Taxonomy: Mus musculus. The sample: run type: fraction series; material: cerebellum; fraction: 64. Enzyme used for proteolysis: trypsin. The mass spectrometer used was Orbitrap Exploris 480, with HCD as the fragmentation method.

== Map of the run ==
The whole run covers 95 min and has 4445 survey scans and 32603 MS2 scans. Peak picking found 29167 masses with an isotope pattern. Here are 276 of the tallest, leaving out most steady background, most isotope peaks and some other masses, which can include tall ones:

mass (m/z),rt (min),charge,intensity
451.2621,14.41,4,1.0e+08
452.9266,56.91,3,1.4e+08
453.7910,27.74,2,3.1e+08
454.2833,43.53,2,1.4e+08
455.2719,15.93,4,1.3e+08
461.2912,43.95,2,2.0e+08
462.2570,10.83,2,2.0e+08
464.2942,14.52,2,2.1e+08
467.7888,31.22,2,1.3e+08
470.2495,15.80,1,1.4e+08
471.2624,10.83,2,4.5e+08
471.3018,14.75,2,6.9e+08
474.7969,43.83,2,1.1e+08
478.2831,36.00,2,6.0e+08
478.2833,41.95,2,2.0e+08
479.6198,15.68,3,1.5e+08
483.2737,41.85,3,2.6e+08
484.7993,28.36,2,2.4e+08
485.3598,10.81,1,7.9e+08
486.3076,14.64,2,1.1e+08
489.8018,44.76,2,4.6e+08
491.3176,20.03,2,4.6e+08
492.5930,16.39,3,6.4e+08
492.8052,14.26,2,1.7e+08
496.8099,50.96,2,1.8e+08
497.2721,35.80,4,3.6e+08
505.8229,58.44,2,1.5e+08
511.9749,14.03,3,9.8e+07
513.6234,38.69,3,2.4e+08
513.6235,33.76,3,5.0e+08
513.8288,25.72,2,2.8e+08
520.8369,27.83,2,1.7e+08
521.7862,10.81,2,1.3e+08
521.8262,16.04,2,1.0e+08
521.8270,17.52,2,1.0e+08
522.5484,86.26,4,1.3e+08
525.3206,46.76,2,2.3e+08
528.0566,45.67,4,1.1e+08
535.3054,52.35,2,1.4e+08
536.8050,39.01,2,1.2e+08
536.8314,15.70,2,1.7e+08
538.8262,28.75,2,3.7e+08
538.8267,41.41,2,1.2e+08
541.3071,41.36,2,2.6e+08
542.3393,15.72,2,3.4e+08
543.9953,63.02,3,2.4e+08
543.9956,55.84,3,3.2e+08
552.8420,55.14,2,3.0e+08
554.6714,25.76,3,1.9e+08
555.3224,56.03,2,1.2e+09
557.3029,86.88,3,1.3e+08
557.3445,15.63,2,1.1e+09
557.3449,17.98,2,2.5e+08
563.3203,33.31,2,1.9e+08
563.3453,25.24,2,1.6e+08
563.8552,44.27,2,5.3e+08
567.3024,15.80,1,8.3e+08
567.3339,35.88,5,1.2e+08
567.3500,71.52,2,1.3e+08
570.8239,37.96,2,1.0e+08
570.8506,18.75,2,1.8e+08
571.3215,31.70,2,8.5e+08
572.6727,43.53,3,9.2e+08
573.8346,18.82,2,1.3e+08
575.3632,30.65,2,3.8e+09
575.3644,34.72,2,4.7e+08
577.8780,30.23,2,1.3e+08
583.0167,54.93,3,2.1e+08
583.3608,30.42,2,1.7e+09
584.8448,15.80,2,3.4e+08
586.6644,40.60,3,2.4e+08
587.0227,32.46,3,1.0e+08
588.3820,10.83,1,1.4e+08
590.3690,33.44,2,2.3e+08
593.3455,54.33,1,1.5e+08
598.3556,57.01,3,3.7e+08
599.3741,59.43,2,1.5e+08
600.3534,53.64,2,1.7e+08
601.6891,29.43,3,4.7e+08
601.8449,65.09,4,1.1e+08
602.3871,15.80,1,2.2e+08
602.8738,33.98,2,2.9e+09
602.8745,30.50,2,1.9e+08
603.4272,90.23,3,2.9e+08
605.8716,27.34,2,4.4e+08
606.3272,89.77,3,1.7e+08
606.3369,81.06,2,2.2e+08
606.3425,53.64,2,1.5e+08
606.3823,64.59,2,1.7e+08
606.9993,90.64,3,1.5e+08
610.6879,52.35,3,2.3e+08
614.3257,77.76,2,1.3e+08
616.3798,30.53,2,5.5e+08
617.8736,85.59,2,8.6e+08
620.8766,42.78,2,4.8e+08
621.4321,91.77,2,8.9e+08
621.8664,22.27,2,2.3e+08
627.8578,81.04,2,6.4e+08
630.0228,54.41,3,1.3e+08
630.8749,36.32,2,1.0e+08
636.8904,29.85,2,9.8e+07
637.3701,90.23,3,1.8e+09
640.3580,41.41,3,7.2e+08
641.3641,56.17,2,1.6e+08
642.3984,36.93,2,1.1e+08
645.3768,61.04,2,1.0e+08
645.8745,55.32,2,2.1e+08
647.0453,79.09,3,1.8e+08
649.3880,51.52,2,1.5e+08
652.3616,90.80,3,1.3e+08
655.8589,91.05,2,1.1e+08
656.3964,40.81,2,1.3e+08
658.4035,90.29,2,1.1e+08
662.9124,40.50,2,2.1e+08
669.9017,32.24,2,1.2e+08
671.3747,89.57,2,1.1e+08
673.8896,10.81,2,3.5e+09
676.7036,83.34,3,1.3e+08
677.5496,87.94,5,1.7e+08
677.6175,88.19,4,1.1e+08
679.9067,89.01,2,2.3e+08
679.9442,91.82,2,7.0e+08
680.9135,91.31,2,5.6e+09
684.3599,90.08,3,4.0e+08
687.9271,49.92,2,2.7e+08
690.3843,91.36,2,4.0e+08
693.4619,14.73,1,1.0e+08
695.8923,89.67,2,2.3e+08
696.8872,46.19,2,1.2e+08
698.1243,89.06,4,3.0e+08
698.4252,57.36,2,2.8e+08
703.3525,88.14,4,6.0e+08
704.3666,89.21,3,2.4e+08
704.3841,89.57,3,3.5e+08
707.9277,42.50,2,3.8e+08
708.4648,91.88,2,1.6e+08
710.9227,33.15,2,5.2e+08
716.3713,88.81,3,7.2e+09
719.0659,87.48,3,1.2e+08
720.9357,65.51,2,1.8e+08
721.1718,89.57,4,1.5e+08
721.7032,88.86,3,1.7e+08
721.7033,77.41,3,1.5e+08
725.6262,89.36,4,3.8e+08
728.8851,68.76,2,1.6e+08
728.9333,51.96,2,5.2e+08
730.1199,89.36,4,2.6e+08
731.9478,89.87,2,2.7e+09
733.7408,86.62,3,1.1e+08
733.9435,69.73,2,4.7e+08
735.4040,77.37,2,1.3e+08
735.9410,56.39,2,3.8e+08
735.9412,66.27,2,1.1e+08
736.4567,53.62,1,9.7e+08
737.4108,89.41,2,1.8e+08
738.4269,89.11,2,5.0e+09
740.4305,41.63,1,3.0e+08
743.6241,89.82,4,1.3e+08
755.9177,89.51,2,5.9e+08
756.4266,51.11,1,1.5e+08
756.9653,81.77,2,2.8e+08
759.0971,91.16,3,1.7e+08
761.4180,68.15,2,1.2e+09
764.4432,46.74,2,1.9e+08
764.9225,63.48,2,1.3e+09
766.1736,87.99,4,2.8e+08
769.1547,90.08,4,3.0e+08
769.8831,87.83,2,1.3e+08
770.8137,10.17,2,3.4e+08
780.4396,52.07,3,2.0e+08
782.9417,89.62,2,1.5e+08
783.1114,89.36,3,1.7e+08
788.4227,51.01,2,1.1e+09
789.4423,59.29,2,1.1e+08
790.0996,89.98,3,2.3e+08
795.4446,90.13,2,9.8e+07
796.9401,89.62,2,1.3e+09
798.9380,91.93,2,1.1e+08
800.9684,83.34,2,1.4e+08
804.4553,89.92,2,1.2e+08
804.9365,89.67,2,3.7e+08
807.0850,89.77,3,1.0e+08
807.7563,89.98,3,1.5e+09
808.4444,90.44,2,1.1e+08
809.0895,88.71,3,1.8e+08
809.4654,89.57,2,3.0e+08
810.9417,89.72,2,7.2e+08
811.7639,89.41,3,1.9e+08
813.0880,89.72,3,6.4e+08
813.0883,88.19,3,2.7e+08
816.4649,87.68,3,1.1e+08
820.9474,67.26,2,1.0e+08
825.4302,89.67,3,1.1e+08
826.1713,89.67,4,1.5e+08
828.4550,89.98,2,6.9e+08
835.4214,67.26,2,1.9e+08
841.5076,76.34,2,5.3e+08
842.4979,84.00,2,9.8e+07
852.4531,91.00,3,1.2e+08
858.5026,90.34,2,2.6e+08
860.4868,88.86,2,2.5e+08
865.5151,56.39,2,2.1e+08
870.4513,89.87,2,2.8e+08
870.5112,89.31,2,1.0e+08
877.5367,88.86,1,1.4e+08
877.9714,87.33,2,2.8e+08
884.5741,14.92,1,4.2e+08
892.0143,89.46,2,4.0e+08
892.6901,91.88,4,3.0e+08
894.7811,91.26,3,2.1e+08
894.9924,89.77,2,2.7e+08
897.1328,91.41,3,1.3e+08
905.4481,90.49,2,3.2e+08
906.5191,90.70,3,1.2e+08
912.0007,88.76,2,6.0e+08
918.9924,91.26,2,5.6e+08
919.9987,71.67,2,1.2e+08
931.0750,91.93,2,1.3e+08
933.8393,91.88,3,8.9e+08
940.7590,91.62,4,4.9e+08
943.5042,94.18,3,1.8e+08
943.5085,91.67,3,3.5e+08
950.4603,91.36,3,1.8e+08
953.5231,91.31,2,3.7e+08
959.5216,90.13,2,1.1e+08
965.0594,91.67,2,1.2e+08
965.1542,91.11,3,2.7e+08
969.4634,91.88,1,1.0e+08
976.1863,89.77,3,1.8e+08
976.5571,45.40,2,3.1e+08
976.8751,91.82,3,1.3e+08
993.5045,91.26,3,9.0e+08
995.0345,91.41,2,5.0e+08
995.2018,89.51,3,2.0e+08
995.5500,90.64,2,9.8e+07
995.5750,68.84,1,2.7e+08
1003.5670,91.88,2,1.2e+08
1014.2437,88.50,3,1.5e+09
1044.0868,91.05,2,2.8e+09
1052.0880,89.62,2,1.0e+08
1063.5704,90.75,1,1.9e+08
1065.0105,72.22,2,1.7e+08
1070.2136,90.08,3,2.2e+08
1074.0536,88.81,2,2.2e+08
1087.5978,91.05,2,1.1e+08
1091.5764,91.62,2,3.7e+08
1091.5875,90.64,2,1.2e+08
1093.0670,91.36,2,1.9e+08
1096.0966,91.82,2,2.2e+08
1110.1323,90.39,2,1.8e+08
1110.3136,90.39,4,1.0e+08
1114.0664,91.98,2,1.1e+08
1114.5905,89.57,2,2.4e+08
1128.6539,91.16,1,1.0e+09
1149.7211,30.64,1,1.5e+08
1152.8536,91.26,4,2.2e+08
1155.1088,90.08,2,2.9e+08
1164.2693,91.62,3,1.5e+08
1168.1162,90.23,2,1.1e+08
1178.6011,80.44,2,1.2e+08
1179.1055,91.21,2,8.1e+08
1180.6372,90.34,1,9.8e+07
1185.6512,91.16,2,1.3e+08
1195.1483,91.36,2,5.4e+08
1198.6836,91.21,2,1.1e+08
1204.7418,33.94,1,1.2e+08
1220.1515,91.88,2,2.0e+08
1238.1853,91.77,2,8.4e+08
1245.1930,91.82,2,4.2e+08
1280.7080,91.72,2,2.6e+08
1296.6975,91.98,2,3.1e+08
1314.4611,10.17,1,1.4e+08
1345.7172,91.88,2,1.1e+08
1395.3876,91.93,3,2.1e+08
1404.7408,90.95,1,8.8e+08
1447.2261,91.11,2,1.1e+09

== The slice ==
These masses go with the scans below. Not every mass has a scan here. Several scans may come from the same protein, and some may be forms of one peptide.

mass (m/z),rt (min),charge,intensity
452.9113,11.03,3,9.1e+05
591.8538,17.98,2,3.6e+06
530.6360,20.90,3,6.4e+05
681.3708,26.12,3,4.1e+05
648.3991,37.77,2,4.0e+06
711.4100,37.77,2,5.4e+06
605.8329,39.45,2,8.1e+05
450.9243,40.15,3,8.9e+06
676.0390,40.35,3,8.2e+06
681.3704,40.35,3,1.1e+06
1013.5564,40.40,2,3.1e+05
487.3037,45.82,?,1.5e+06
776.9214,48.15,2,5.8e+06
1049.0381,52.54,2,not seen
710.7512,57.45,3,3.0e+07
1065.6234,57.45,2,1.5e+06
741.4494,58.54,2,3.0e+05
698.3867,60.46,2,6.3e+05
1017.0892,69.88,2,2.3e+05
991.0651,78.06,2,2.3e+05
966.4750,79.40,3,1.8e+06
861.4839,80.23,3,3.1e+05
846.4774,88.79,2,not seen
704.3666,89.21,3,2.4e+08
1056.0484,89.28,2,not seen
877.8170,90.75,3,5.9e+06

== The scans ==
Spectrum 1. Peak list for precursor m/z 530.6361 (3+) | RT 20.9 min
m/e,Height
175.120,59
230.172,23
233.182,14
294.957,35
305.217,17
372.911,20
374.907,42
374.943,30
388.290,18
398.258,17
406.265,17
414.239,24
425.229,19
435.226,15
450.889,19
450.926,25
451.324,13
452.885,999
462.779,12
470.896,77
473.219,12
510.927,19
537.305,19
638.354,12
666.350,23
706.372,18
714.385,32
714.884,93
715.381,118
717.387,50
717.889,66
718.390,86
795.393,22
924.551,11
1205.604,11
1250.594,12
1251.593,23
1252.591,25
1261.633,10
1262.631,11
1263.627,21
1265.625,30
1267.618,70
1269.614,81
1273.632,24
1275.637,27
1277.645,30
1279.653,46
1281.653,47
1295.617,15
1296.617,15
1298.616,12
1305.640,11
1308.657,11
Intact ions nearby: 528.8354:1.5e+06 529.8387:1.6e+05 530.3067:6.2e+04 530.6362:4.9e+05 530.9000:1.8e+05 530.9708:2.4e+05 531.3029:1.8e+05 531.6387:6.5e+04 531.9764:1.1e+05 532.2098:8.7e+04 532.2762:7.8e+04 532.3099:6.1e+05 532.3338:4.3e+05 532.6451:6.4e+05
Rank 1: (+304.21)-TMEESTK(+304.21)R
Match confidence: probable
From: La-related protein 7 (Larp7, Q05CL8)
Peak labels: y1 = 175.12; b3 = 666.35; b4 = 795.39; b2 = 537.31; y4++ = 398.26; b1 = 406.27; tag ion = 305.22; y5++ = 462.78; a3 = 638.35; y5 = 924.55

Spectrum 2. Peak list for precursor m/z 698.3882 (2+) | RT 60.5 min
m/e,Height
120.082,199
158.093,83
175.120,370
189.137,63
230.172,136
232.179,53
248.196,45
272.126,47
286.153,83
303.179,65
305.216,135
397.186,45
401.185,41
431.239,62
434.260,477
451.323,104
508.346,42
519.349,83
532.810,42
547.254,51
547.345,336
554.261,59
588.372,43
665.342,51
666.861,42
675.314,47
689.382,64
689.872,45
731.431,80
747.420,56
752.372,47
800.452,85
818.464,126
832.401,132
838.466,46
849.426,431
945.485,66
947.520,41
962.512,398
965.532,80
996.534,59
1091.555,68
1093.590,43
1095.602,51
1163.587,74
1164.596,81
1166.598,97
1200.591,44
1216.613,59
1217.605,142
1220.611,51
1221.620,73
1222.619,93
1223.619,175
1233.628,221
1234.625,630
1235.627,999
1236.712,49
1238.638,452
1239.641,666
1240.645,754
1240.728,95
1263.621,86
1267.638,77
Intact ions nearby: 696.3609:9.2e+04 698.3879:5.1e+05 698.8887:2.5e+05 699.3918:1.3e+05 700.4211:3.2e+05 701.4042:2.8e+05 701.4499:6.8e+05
Rank 1: (+304.21)-ELPSSFQQR
Match confidence: secure
From: Protein DGCR6 (Dgcr6, O35347)
Peak labels: b1 = 434.26; y7 = 849.43; y8 = 962.51; y1 = 175.12; b2 = 547.35; F immonium = 120.08; tag ion = 305.22; y7-NH3 = 832.40; b5 = 818.46; b5-H2O = 800.45; a2 = 519.35; y2-NH3 = 286.15; y1-NH3 = 158.09; b4 = 731.43; b6 = 965.53; y8-NH3 = 945.49; y2 = 303.18; precursor-H2O++ = 689.38; y3 = 431.24; internal-PSSFQ = 547.25; y5 = 665.34; internal-PSSFQQ = 675.31; y6 = 752.37; internal-PSS = 272.13; precursor-NH3++ = 689.87; b7 = 1093.59; b6-H2O = 947.52

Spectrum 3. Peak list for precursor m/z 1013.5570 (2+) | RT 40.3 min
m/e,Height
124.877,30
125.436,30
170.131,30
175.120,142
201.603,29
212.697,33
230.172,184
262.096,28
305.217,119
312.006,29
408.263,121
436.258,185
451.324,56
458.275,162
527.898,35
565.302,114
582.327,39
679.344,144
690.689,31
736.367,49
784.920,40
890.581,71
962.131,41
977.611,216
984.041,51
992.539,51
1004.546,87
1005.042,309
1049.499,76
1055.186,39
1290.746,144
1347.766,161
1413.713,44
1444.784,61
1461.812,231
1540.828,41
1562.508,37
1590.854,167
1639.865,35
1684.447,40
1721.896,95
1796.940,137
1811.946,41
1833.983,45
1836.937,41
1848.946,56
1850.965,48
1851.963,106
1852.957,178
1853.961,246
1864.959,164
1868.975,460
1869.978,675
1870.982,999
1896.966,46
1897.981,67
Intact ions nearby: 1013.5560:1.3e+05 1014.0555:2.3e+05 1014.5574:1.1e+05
Rank 1: (+304.21)-MENGPSESK(+304.21)PVSR
Match confidence: secure
From: DmX-like protein 2 (Dmxl2, Q8BPN8)
Peak labels: precursor-NH3++ = 1005.04; y11 = 1461.81; y6 = 977.61; b1 = 436.26; y12 = 1590.85; y4 = 458.28; y10 = 1347.77; y9 = 1290.75; b3 = 679.34; y1 = 175.12; a1 = 408.26; tag ion = 305.22; b2 = 565.30; precursor-H2O++ = 1004.55; b7 = 1049.50; y5 = 890.58; y11-NH3 = 1444.78; b4 = 736.37; b12-H2O = 1833.98; b9++ = 784.92

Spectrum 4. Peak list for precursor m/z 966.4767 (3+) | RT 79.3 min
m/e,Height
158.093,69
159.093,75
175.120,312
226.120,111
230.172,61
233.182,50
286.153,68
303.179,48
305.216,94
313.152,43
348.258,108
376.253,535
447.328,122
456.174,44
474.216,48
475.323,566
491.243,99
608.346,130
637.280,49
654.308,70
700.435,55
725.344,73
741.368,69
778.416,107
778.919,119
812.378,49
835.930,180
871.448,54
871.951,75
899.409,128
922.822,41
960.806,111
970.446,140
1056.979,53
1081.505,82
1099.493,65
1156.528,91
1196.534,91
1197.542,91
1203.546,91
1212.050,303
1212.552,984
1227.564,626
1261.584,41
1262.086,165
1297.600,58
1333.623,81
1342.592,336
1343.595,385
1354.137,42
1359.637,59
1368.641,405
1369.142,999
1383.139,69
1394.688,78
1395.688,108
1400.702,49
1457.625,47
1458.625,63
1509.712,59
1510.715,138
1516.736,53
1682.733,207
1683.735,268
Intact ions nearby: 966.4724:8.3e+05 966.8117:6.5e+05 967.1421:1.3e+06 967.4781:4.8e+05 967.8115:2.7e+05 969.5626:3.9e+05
Rank 1: (+304.21)-AVPQSGGTGRPQDDAWASSAYGMGAR
Match confidence: secure
From: BAG family molecular chaperone regulator 4 (Bag4, Q8CI61)
Peak labels: y12 = 1227.56; b2 = 475.32; b1 = 376.25; y13 iso1 = 1343.60; y13 = 1342.59; y1 = 175.12; y24++ = 1212.05; y16 iso1 = 1683.74; y16 = 1682.73; b14++ = 835.93; y10 = 970.45; b10++ = 608.35; y9 = 899.41; a2 = 447.33; b13++ iso1 = 778.92; internal-PQ = 226.12; precursor-NH3+++ = 960.81; a1 = 348.26; b13++ = 778.42; y5 = 491.24; tag ion = 305.22; y11 = 1156.53; y24-NH3++ = 1203.55; W immonium = 159.09; b15++ iso1 = 871.95; y7 = 725.34; y6 = 654.31; y1-NH3 = 158.09; y3-NH3 = 286.15; y22++ = 1099.49; y14 iso1 = 1458.63; b4 = 700.44; b15++ = 871.45; y6-NH3 = 637.28; y8 = 812.38; y3 = 303.18; y5-NH3 = 474.22; y14 = 1457.63; internal-PQDD = 456.17; internal-PQS = 313.15; y25++ = 1261.58

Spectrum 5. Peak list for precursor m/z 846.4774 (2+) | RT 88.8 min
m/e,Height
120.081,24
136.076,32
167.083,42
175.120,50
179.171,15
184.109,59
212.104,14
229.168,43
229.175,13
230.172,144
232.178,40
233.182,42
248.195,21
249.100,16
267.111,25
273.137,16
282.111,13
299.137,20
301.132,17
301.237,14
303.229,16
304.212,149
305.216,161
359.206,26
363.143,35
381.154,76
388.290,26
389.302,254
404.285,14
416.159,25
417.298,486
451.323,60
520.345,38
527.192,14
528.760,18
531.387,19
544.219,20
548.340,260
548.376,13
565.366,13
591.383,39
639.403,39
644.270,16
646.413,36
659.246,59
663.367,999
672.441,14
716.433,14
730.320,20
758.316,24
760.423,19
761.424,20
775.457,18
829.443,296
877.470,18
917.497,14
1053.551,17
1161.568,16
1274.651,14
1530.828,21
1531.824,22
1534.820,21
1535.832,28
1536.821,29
Rank 1: (+304.21)-LIDEYDSTK(+304.21)
Match confidence: probable
From: Secretogranin-3 (Scg3, P47867)
Peak labels: tag ion = 305.22; y1 = 451.32; y3 = 639.40; b3 = 646.41; Y immonium = 136.08; b2 = 531.39; b4 = 775.46; b6 = 1053.55; y7 = 1161.57; y8 = 1274.65; y5 = 917.50

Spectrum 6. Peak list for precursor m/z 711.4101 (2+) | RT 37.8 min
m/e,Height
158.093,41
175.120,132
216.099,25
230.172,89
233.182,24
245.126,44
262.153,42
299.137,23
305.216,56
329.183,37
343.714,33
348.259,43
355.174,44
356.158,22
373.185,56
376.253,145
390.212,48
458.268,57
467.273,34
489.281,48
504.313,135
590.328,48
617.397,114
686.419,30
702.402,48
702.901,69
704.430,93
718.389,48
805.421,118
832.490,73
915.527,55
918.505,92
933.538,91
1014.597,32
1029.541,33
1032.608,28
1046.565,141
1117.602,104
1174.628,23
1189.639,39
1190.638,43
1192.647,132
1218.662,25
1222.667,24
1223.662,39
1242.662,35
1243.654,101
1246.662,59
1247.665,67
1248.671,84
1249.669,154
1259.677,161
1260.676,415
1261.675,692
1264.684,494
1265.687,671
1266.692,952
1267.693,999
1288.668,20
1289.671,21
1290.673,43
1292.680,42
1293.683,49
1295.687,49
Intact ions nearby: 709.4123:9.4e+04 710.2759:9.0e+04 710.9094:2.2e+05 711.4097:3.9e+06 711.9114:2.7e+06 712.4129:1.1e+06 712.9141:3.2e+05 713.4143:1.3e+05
Rank 1: (+304.21)-AQLSQTVQSR
Match confidence: secure
From: Serine/threonine-protein phosphatase 4 regulatory subunit 4 (Ppp4r4, Q8C0Y0)
Peak labels: b1 = 376.25; y9 = 1046.57; b2 = 504.31; y1 = 175.12; y7 = 805.42; b3 = 617.40; b4 = 704.43; y8 = 918.51; b6 = 933.54; b5 = 832.49; precursor-NH3++ = 702.90; tag ion = 305.22; y3-NH3 = 373.19; b6-H2O = 915.53; y6 = 718.39; y3 = 390.21; y4 = 489.28; precursor-H2O++ = 702.40; y5 = 590.33; y2-NH3 = 245.13; a1 = 348.26; y2 = 262.15; y1-NH3 = 158.09; internal-QLS = 329.18; y9-NH3 = 1029.54; b7-H2O = 1014.60; b4-H2O = 686.42; b7 = 1032.61

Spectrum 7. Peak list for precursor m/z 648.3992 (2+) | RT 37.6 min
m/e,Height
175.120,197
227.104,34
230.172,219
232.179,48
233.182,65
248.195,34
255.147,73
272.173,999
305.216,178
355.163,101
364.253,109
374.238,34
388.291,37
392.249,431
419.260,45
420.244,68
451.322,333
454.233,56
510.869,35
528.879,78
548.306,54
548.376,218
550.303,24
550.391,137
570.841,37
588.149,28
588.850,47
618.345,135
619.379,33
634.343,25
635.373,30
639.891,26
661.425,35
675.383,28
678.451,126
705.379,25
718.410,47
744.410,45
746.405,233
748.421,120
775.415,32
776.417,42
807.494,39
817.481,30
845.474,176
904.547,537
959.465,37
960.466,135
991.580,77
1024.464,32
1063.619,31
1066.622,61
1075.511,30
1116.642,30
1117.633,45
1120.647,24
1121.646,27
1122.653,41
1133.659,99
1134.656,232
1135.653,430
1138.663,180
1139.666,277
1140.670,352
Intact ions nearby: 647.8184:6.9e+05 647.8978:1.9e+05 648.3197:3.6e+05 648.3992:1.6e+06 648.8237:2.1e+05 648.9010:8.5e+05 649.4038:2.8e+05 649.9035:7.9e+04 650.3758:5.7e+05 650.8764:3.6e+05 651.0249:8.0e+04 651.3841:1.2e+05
Rank 1: (+304.21)-SPTASPK(+304.21)
Match confidence: favoured
Could also be: (+304.21)-SPVAGEK(+304.21) (outside chance)
Another sequence also explains some of the peaks.
From: E3 ubiquitin-protein ligase PDZRN3 (Pdzrn3, Q69ZS0), if the peptide is right
Peak labels (best match): y6 = 904.55; b1 = 392.25; y1 = 451.32; y2 = 548.38; tag ion = 305.22; b6 = 845.47; b5 = 748.42; a1 = 364.25; internal-PTASP = 454.23; y5 = 807.49; a6 = 817.48; precursor-NH3++ = 639.89

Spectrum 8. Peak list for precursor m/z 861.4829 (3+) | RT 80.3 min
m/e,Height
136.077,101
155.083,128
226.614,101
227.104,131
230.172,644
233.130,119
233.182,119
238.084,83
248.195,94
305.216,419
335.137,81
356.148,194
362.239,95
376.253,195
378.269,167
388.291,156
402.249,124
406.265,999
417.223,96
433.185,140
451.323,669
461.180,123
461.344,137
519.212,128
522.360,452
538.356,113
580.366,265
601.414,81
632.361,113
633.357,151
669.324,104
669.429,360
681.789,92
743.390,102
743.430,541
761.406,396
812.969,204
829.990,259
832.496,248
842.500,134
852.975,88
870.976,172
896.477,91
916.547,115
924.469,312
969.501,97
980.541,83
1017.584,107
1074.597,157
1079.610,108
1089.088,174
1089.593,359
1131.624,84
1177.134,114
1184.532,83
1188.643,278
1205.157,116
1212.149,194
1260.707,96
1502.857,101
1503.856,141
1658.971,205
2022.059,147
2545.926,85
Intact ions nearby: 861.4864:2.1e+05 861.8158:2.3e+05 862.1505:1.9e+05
Rank 1: (+304.21)-TPEEYPESAK(+304.21)VYEK(+304.21)
Match confidence: secure
From: N(G),N(G)-dimethylarginine dimethylaminohydrolase 1 (Ddah1, Q9CWS0)
Peak labels: b1 = 406.27; y1 = 451.32; y3 = 743.43; tag ion = 305.22; b4 = 761.41; y13++ iso1 = 1089.59; b5 = 924.47; y2 = 580.37; y9++ = 829.99; y9 = 1658.97; internal-PEE = 356.15; y13++ = 1089.09; b10++ = 870.98; a1 = 378.27; y4 = 842.50; internal-PEEY = 519.21; internal-PESAK(+304.21)V = 916.55; b3 = 632.36; b4-H2O = 743.39; Y immonium = 136.08; a5 = 896.48

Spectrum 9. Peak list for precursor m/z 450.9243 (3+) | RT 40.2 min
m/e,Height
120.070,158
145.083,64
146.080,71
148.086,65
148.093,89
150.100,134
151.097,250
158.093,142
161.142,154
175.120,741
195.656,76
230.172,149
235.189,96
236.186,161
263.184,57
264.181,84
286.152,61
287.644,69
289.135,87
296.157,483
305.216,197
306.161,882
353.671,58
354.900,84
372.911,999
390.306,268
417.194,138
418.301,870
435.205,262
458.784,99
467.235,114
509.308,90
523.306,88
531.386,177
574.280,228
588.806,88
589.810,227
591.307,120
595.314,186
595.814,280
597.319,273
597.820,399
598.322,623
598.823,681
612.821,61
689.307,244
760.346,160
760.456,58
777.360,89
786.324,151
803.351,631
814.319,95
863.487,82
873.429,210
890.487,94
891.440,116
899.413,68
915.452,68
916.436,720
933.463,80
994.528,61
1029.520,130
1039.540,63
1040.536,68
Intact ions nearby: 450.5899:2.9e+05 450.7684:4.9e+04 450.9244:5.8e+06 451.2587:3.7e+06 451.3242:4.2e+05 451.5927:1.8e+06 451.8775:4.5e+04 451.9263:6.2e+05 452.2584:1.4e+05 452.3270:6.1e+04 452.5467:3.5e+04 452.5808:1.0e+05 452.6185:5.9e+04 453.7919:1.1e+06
Rank 1: (+304.21)-IINDREMR
Match confidence: secure
From: ADP-ribosylation factor 6 (Arf6, P62331)
Peak labels: y2 = 306.16; b1 = 418.30; y1 = 175.12; y7-NH3 = 916.44; y6-NH3 = 803.35; y4++ = 296.16; a1 = 390.31; y3 = 435.21; y5-NH3 = 689.31; y4-NH3 = 574.28; tag ion = 305.22; b2 = 531.39; y1-NH3 = 158.09; y3-H2O = 417.19; y4 = 591.31; y7++ = 467.24; b5++ = 458.78; b6++ = 523.31; y2-NH3 = 289.14; y7 = 933.46; y4-NH3++ = 287.64; y7-H2O = 915.45; internal-RE = 286.15; y5++ = 353.67; b4 = 760.46

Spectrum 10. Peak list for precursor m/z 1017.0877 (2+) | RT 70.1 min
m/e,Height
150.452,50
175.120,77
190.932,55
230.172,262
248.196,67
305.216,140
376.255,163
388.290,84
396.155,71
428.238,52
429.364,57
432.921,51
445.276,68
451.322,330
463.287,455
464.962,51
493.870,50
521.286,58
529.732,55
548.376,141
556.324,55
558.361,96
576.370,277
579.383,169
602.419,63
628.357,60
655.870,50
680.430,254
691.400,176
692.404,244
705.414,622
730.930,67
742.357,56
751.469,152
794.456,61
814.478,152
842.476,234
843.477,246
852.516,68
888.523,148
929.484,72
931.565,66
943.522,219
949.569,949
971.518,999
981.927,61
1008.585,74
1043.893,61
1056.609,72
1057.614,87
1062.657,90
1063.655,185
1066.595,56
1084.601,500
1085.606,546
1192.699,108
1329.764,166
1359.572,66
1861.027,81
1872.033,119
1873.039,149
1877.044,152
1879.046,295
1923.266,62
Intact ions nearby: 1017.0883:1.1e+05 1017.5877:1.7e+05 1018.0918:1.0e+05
Rank 1: (+304.21)-ASIEHEIPTATQK(+304.21)
Match confidence: secure
From: Protein phosphatase 1 regulatory subunit 21 (Ppp1r21, Q3TDD9)
Peak labels: b6 = 971.52; y6 = 949.57; b4 = 705.41; b7 iso1 = 1085.61; b7 = 1084.60; b2 = 463.29; y1 = 451.32; b3 = 576.37; y3 = 680.43; b5 iso1 = 843.48; b5 = 842.48; a6 = 943.52; y2 = 579.38; b1 = 376.26; a5 = 814.48; y4 = 751.47; a3 = 548.38; tag ion = 305.22; b3-H2O = 558.36; y7 = 1062.66; a7 iso1 = 1057.61; a7 = 1056.61; internal-EHE = 396.16; b2-H2O = 445.28; y5 = 852.52; y6-H2O = 931.57; b7-H2O = 1066.60; y9-H2O++ = 655.87

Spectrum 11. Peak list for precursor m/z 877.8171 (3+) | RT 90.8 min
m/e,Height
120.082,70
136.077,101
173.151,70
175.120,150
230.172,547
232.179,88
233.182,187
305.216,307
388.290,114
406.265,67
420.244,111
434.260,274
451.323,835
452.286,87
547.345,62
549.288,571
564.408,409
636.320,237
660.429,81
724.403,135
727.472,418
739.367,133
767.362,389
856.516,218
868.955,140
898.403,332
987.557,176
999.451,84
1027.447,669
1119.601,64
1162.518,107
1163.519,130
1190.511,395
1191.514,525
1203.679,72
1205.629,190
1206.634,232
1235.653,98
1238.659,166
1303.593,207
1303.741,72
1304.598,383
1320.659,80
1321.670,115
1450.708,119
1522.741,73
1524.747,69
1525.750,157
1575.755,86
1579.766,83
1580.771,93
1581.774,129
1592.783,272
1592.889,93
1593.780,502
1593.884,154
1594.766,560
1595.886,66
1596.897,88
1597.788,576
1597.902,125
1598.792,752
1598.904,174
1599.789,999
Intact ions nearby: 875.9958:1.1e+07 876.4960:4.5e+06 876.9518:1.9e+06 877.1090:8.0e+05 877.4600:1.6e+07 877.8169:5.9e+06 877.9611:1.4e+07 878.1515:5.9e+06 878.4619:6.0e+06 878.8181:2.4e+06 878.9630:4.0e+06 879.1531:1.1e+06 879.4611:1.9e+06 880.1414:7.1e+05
Rank 1: (+304.21)-DISNLEENDETRFILSK(+304.21)
Match confidence: uncertain
From: Sodium-dependent neutral amino acid transporter SLC6A17 (Slc6a17, Q8BJI1), if the peptide is right
Peak labels: y1 = 451.32; tag ion = 305.22; b1 = 420.24; F immonium = 120.08
Likely interfering peptide: (+304.21)-EDSMMEYLK(+304.21)/2 at m/z 877.46, with b2 = 549.29; y2 = 564.41; b3 = 636.32; y3 = 727.47; b4 = 767.36; b5 = 898.40; y5 = 987.56; b6 = 1027.45; y7 = 1205.63; b8 = 1303.59; y8 = 1320.66

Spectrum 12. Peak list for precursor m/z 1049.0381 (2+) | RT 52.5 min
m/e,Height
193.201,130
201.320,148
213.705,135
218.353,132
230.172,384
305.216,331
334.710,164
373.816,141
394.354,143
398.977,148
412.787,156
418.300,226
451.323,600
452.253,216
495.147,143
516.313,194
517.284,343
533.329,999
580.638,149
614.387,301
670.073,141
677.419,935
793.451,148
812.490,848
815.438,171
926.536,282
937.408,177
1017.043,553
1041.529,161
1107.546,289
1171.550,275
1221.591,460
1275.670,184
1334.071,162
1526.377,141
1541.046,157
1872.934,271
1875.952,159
Rank 1: (+304.21)-M(+15.99)QQNGYENPTYK(+304.21)
Match confidence: secure
From: Isoform APP695 of Amyloid-beta precursor protein (App, P12023-2) (or a close relative)
Peak labels: y4 = 812.49; y1 = 451.32; precursor-CH4SO++ = 1017.04; b8-CH4SO = 1221.59; tag ion = 305.22; y2 = 614.39; b7-CH4SO = 1107.55; y5 = 926.54; b7 = 1171.55; b1 = 452.25; b2-CH4SO = 516.31; y8 = 1275.67; b5-CH4SO = 815.44

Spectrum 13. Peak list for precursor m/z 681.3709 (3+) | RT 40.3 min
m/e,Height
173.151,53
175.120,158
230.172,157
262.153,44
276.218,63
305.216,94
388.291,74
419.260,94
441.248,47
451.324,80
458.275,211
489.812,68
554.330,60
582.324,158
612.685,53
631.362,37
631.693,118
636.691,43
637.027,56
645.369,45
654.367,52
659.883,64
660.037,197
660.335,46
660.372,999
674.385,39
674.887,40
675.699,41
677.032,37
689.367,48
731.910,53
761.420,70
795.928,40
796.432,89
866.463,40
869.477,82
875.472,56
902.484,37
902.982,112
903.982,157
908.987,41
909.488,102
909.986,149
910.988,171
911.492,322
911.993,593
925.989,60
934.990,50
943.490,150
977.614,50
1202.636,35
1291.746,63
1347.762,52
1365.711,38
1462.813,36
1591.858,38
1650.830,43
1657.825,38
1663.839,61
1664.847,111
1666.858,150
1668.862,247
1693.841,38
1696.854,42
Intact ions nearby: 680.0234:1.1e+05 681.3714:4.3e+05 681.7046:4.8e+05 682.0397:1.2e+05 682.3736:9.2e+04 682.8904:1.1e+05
Compared with scan 3, this peptide measures about 15.99 Da heavier. Recurring here: scan 3's y1, y4, y6 and y10.
Rank 1: (+304.21)-M(+15.99)ENGPSESK(+304.21)PVSR
Match confidence: probable
From: DmX-like protein 2 (Dmxl2, Q8BPN8)
Peak labels: y4 = 458.28; precursor-CH4SO+++ = 660.04; y1 = 175.12; b10-NH3 = 1664.85; tag ion = 305.22; b12-NH3++ = 925.99; y10 = 1347.76; y6 = 977.61; y4-NH3 = 441.25; y2 = 262.15; precursor-NH3+++ = 675.70; y10++ iso1 = 674.89; y12++ = 795.93; y10++ = 674.39

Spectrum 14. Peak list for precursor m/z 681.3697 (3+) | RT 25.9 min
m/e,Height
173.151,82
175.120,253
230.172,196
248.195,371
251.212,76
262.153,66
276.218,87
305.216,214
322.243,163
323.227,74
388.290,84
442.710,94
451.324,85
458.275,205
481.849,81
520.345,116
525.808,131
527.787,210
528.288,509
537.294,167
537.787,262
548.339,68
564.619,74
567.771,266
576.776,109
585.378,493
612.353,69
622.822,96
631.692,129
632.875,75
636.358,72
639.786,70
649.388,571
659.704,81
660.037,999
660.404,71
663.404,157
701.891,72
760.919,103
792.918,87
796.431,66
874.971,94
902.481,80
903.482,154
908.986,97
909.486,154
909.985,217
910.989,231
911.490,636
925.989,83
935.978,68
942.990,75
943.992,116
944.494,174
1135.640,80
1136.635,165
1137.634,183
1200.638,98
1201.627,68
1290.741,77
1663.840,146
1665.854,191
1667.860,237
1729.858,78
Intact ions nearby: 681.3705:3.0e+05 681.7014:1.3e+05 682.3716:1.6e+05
The same precursor as scan 13, but 14 min earlier. Recurring here: scan 13's y1, y2 and y4.
Rank 1: (+304.21)-M(+15.99)ENGPSESK(+304.21)PVSR
Match confidence: probable
From: DmX-like protein 2 (Dmxl2, Q8BPN8)
Peak labels: precursor-CH4SO+++ = 660.04; y1 = 175.12; tag ion = 305.22; y4 = 458.28; b9++ = 792.92; b12-NH3++ = 925.99; y9 = 1290.74; y2 = 262.15

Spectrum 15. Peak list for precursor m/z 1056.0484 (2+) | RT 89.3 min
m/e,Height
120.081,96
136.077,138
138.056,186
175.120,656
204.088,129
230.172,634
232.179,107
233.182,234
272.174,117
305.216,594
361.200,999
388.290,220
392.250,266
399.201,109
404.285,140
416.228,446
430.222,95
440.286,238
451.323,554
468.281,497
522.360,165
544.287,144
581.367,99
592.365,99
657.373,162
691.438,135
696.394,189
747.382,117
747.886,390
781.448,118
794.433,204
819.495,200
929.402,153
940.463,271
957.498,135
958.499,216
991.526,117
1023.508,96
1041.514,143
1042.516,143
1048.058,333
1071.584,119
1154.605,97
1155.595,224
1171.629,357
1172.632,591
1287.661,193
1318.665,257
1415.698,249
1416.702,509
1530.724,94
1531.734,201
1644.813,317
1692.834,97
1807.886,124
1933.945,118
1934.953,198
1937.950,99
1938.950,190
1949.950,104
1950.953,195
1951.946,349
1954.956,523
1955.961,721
Rank 1: (+304.21)-YLDEDTIYHLQPSGR
Match confidence: secure
From: S-adenosylmethionine synthase isoform type-2 (Mat2a, Q3THS6)
Peak labels: y1 = 175.12; tag ion = 305.22; b1 = 468.28; y4 = 416.23; y10 = 1171.63; b5 = 940.46; y12 = 1415.70; a1 = 440.29; y7 = 794.43; b3 = 696.39; y6 = 657.37; y5 = 544.29; b6 iso1 = 1042.52; b6 = 1041.51; Y immonium = 136.08; y8 = 957.50; y4-NH3 = 399.20; b2 = 581.37; b7 = 1154.61; b6-H2O = 1023.51; y13 = 1530.72

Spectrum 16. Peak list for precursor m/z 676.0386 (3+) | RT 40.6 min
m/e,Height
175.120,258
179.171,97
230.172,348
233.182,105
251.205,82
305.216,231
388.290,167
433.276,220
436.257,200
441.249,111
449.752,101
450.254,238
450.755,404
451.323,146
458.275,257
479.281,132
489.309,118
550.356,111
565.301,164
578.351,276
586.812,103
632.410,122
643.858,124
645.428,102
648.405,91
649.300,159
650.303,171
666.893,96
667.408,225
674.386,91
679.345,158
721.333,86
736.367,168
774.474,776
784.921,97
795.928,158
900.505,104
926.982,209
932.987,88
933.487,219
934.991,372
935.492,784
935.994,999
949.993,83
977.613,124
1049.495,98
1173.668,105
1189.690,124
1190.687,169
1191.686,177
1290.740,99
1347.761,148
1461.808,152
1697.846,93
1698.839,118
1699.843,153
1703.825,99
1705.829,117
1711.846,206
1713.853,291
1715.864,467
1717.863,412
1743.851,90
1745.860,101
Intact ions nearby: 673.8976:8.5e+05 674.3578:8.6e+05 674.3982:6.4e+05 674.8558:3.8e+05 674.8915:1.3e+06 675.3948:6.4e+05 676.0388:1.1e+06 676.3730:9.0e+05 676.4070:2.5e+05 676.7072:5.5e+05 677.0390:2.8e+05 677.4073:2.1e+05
Same neutral mass as scan 3, in a different charge state and at about the same time. Shared peaks include scan 3's b7, b9++, y1, y4, y6, y9, y10 and y11.
Rank 1: (+304.21)-MENGPSESK(+304.21)PVSR
Match confidence: secure
From: DmX-like protein 2 (Dmxl2, Q8BPN8)
Peak labels: y1 = 175.12; y4 = 458.28; tag ion = 305.22; b1 = 436.26; b4 = 736.37; b2 = 565.30; y12++ = 795.93; b3 = 679.35; y11 = 1461.81; y10 = 1347.76; y6 = 977.61; y6++ = 489.31; y4-NH3 = 441.25; y9 = 1290.74; b7 = 1049.50; b9++ = 784.92; y10++ = 674.39

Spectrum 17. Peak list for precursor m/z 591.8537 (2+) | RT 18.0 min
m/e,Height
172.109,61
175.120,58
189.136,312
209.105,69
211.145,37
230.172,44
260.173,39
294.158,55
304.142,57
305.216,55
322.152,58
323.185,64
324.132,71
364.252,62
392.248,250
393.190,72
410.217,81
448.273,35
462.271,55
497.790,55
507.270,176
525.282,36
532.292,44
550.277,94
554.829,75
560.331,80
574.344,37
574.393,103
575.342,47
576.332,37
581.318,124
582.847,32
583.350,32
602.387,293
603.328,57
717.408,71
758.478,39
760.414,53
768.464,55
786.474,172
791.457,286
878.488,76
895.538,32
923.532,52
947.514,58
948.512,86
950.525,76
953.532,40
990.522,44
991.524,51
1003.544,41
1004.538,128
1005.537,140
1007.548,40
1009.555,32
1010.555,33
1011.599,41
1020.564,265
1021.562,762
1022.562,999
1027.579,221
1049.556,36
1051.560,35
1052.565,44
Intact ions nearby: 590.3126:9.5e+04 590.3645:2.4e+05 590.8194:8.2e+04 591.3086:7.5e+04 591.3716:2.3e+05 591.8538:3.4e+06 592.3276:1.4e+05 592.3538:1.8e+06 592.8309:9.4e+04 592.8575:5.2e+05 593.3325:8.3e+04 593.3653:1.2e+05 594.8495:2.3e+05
Rank 1: (+304.21)-SPIYRSR
Match confidence: uncertain
From: tRNA (32-2'-O)-methyltransferase regulator THADA (Thada, A8C756), if the peptide is right
Peak labels: b3 = 602.39; y6 = 791.46; b1 = 392.25; y4 = 581.32; a3 = 574.39; a1 = 364.25; y1 = 175.12; tag ion = 305.22; precursor-H2O++ = 582.85; precursor-H2O++ iso1 = 583.35

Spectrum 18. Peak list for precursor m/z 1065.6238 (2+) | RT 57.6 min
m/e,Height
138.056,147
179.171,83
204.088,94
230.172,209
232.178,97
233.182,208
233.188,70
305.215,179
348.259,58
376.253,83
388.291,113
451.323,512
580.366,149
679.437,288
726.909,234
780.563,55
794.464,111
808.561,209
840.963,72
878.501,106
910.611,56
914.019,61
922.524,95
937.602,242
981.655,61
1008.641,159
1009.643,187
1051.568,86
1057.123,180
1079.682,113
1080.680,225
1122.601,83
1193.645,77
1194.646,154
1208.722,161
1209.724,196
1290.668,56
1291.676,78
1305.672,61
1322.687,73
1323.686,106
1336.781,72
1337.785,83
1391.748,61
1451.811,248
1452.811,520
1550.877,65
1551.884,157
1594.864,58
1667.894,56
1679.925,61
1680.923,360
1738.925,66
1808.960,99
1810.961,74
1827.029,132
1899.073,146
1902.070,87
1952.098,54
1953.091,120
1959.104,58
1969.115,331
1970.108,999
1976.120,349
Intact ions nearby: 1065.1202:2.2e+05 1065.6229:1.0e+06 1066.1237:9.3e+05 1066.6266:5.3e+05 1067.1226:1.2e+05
Rank 1: (+304.21)-AK(+304.21)EAAEQDVEK(+304.21)
Match confidence: secure
From: Large ribosomal subunit protein eL13 (Rpl13, P47963)
Peak labels: y1 = 451.32; y3 = 679.44; b8 = 1451.81; b3 = 937.60; b2 = 808.56; b6 iso1 = 1209.72; b4 iso1 = 1009.64; tag ion = 305.22; b6 = 1208.72; b4 = 1008.64; y2 = 580.37; b5 = 1079.68; y4 = 794.46; y9 iso1 = 1323.69; y5 = 922.52; y6 = 1051.57; y7 = 1122.60; b7 iso1 = 1337.79; b1 = 376.25; y8 = 1193.65; y9 = 1322.69; b7 = 1336.78; b9 = 1550.88; b10 = 1679.93; a1 = 348.26; a2 = 780.56

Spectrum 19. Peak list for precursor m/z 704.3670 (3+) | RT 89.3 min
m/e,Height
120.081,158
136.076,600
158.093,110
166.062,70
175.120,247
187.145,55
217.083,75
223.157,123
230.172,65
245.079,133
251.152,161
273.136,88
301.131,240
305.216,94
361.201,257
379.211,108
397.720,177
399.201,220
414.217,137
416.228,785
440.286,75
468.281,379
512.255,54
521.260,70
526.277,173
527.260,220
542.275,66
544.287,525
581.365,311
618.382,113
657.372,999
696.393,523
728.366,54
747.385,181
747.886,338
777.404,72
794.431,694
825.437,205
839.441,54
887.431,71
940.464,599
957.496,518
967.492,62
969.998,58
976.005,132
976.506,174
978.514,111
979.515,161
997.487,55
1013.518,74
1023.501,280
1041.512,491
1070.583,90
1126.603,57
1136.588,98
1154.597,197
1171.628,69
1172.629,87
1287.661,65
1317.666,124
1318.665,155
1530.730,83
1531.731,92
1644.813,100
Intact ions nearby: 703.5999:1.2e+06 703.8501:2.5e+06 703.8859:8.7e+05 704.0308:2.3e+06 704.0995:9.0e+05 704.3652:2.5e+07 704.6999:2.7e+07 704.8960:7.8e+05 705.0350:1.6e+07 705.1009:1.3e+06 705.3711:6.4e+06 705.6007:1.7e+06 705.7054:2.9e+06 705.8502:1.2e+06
Same neutral mass as scan 15, at another charge and at about the same time. Recurring here: that scan's y1, y4, y5, y6, y7, y8, y10 and y13.
Rank 1: (+304.21)-YLDEDTIYHLQPSGR
Match confidence: secure
From: S-adenosylmethionine synthase isoform type-2 (Mat2a, Q3THS6)
Peak labels: y6 = 657.37; y4 = 416.23; y7 = 794.43; Y immonium = 136.08; b5 = 940.46; y5 = 544.29; b3 = 696.39; y8 = 957.50; b6 = 1041.51; b1 = 468.28; b2 = 581.37; b6-H2O = 1023.50; y1 = 175.12; internal-YH = 301.13; y4-NH3 = 399.20; y5-NH3 = 527.26; b4 = 825.44; b7 = 1154.60; y7++ = 397.72; y5-H2O = 526.28; internal-HL = 251.15; b8 iso1 = 1318.67; internal-IYH = 414.22; internal-DE = 245.08; b8 = 1317.67; internal-HL-CO = 223.16; y1-NH3 = 158.09; internal-HLQ = 379.21; b7-H2O = 1136.59; tag ion = 305.22; y13 iso1 = 1531.73; y9 = 1070.58; internal-YH-CO = 273.14; y10 iso1 = 1172.63; y13 = 1530.73; internal-DT = 217.08; a1 = 440.29; a6 = 1013.52; y7-NH3 = 777.40; y10 = 1171.63; internal-YHLQ = 542.28; a7 = 1126.60

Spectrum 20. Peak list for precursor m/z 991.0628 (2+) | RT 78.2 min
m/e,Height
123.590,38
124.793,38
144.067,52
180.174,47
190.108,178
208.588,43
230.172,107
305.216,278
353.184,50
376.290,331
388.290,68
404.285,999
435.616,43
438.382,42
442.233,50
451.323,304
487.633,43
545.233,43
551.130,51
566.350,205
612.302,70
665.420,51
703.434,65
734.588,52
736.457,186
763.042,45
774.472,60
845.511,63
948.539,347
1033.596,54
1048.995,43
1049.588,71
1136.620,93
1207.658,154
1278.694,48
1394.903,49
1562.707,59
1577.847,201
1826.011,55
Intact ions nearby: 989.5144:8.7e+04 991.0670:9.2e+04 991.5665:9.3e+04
Rank 1: (+304.21)-VPTTAASTPDAVDK(+304.21)
Match confidence: secure
From: Isoform APP695 of Amyloid-beta precursor protein (App, P12023-2)
Peak labels: b1 = 404.29; y6 = 948.54; a1 = 376.29; y1 = 451.32; tag ion = 305.22; y2 = 566.35; y13 = 1577.85; y4 = 736.46; y9 = 1207.66; y8 = 1136.62; y7 = 1049.59; b4 = 703.43; b6 = 845.51; b5 = 774.47; b8 = 1033.60; y3 = 665.42; internal-PTTAA = 442.23; y10 = 1278.69

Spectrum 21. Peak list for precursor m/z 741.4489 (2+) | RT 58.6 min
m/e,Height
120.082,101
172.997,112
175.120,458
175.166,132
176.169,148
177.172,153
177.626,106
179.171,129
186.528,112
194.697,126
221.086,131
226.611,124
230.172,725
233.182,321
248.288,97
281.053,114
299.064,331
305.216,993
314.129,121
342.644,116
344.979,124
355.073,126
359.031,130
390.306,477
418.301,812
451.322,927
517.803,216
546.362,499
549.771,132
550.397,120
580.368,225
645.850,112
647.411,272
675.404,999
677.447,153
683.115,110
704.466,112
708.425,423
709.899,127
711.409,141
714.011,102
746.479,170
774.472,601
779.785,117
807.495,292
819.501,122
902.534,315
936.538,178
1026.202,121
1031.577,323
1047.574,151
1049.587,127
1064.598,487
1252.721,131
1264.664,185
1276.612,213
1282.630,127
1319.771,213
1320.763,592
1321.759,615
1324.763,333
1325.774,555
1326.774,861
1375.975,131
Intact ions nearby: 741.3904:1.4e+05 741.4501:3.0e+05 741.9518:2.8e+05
Rank 1: (+304.21)-IQEVQEK(+304.21)
Match confidence: secure
From: Rap1 GTPase-activating protein 1 (Rap1gap, A2ALS5) (or a close relative)
Peak labels: b3 = 675.40; tag ion = 305.22; y1 = 451.32; b1 = 418.30; b4 = 774.47; b2 = 546.36; y6 = 1064.60; a1 = 390.31; y3 = 708.43; b6 = 1031.58; b5 = 902.53; y4 = 807.50; a3 = 647.41; y2 = 580.37; y5 = 936.54; a4 = 746.48; y6-NH3 = 1047.57

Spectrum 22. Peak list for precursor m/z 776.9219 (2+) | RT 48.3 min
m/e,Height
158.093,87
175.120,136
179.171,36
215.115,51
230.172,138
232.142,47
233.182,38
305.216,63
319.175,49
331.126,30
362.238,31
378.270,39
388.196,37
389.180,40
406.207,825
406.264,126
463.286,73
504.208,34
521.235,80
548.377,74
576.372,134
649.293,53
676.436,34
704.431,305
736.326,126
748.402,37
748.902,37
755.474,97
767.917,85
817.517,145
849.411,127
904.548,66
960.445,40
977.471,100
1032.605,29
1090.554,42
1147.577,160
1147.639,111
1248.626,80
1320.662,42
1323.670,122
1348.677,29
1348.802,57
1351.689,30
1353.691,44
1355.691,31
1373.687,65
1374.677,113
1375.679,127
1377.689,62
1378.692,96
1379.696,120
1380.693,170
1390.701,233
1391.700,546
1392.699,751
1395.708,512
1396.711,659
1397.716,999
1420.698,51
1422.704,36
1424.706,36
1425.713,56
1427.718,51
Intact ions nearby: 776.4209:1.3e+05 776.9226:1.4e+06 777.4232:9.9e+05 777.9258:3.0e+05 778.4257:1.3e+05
Rank 1: (+304.21)-TGLQLSQDSSGR
Match confidence: secure
From: Phospholipid transfer protein (Pltp, P55065)
Peak labels: y4 = 406.21; b4 = 704.43; y11 = 1147.58; b5 = 817.52; y1 = 175.12; b3 = 576.37; y8 = 849.41; y7 = 736.33; b1 = 406.26; b8 = 1147.64; y9 = 977.47; y1-NH3 = 158.09; precursor-H2O++ = 767.92; y5 = 521.24; a3 = 548.38; b2 = 463.29; b6 = 904.55; tag ion = 305.22; y6 = 649.29; y2-NH3 = 215.12; y3 = 319.18; y2 = 232.14; y10 = 1090.55; y4-NH3 = 389.18; y9-NH3 = 960.45; a1 = 378.27; y4-H2O = 388.20; a4 = 676.44; y5-NH3 = 504.21; internal-SQD = 331.13; b7 = 1032.61

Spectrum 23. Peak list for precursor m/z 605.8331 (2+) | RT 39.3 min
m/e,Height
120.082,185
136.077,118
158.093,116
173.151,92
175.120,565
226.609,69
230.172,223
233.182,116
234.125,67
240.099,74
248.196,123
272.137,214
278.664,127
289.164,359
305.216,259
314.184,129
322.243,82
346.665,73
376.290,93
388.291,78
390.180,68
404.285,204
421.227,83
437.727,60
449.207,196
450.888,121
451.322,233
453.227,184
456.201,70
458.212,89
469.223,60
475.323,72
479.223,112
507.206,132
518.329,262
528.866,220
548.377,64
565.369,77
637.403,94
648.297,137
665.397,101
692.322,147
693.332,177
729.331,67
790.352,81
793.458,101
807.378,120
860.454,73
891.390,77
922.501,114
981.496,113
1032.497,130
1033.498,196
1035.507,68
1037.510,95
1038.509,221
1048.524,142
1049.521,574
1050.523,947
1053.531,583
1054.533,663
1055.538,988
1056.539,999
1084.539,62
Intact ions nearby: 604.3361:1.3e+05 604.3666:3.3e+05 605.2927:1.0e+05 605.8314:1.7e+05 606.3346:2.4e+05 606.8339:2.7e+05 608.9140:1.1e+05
Rank 1: (+304.21)-VNFQENR
Match confidence: secure
From: Potassium voltage-gated channel subfamily B member 2 (Kcnb2, A6H8H5)
Peak labels: y1 = 175.12; y2 = 289.16; b2 = 518.33; tag ion = 305.22; y2-NH3 = 272.14; b1 = 404.29; F immonium = 120.08; y5 = 693.33; y6 = 807.38; y1-NH3 = 158.09; b5 = 922.50; b4 = 793.46; b3 = 665.40; a3 = 637.40; a1 = 376.29; y6-NH3 = 790.35; internal-NFQ = 390.18

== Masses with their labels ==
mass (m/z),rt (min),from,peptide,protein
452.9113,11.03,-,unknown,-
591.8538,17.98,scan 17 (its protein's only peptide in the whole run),(+304.21)-SPIYRSR (only a guess),"Thada, if the peptide is right (rests on one peptide)"
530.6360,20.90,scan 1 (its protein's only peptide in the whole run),(+304.21)-TMEESTK(+304.21)R,Larp7 (rests on one peptide)
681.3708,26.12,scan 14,(+304.21)-M(+15.99)ENGPSESK(+304.21)PVSR,Dmxl2
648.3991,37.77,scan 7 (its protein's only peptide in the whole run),(+304.21)-SPTASPK(+304.21) (uncertain),"Pdzrn3, if the peptide is right (rests on one peptide)"
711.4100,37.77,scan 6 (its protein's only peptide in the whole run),(+304.21)-AQLSQTVQSR,Ppp4r4 (rests on one peptide)
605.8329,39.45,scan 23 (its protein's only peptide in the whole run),(+304.21)-VNFQENR,Kcnb2 (rests on one peptide)
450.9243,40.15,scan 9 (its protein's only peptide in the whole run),(+304.21)-IINDREMR,Arf6 (rests on one peptide)
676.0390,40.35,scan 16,(+304.21)-MENGPSESK(+304.21)PVSR,Dmxl2
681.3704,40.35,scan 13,(+304.21)-M(+15.99)ENGPSESK(+304.21)PVSR,Dmxl2
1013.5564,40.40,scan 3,(+304.21)-MENGPSESK(+304.21)PVSR,Dmxl2
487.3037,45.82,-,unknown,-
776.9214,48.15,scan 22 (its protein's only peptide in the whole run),(+304.21)-TGLQLSQDSSGR,Pltp (rests on one peptide)
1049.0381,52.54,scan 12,(+304.21)-M(+15.99)QQNGYENPTYK(+304.21),App (or a close relative)
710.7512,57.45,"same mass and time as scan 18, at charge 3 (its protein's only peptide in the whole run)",(+304.21)-AK(+304.21)EAAEQDVEK(+304.21),Rpl13 (rests on one peptide)
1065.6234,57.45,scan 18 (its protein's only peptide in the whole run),(+304.21)-AK(+304.21)EAAEQDVEK(+304.21),Rpl13 (rests on one peptide)
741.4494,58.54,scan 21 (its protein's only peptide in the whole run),(+304.21)-IQEVQEK(+304.21),Rap1gap (or a close relative) (rests on one peptide)
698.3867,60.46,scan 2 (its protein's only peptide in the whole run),(+304.21)-ELPSSFQQR,Dgcr6 (rests on one peptide)
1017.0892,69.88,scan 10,(+304.21)-ASIEHEIPTATQK(+304.21),Ppp1r21
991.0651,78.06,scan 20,(+304.21)-VPTTAASTPDAVDK(+304.21),App
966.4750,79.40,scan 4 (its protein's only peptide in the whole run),(+304.21)-AVPQSGGTGRPQDDAWASSAYGMGAR,Bag4 (rests on one peptide)
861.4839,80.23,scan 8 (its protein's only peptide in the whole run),(+304.21)-TPEEYPESAK(+304.21)VYEK(+304.21),Ddah1 (rests on one peptide)
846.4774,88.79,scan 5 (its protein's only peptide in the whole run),(+304.21)-LIDEYDSTK(+304.21),Scg3 (rests on one peptide)
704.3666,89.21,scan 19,(+304.21)-YLDEDTIYHLQPSGR,Mat2a
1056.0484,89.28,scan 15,(+304.21)-YLDEDTIYHLQPSGR,Mat2a
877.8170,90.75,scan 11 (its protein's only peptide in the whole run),(+304.21)-DISNLEENDETRFILSK(+304.21) (uncertain),"Slc6a17, if the peptide is right (rests on one peptide)"

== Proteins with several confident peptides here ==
- Scans 12 and 20: 2 peptides of Isoform APP695 of Amyloid-beta precursor protein (App, P12023-2). These scans cover residues 289-302 and 677-688 of its 695 residues. 1 of the peptides could also come from a close relative.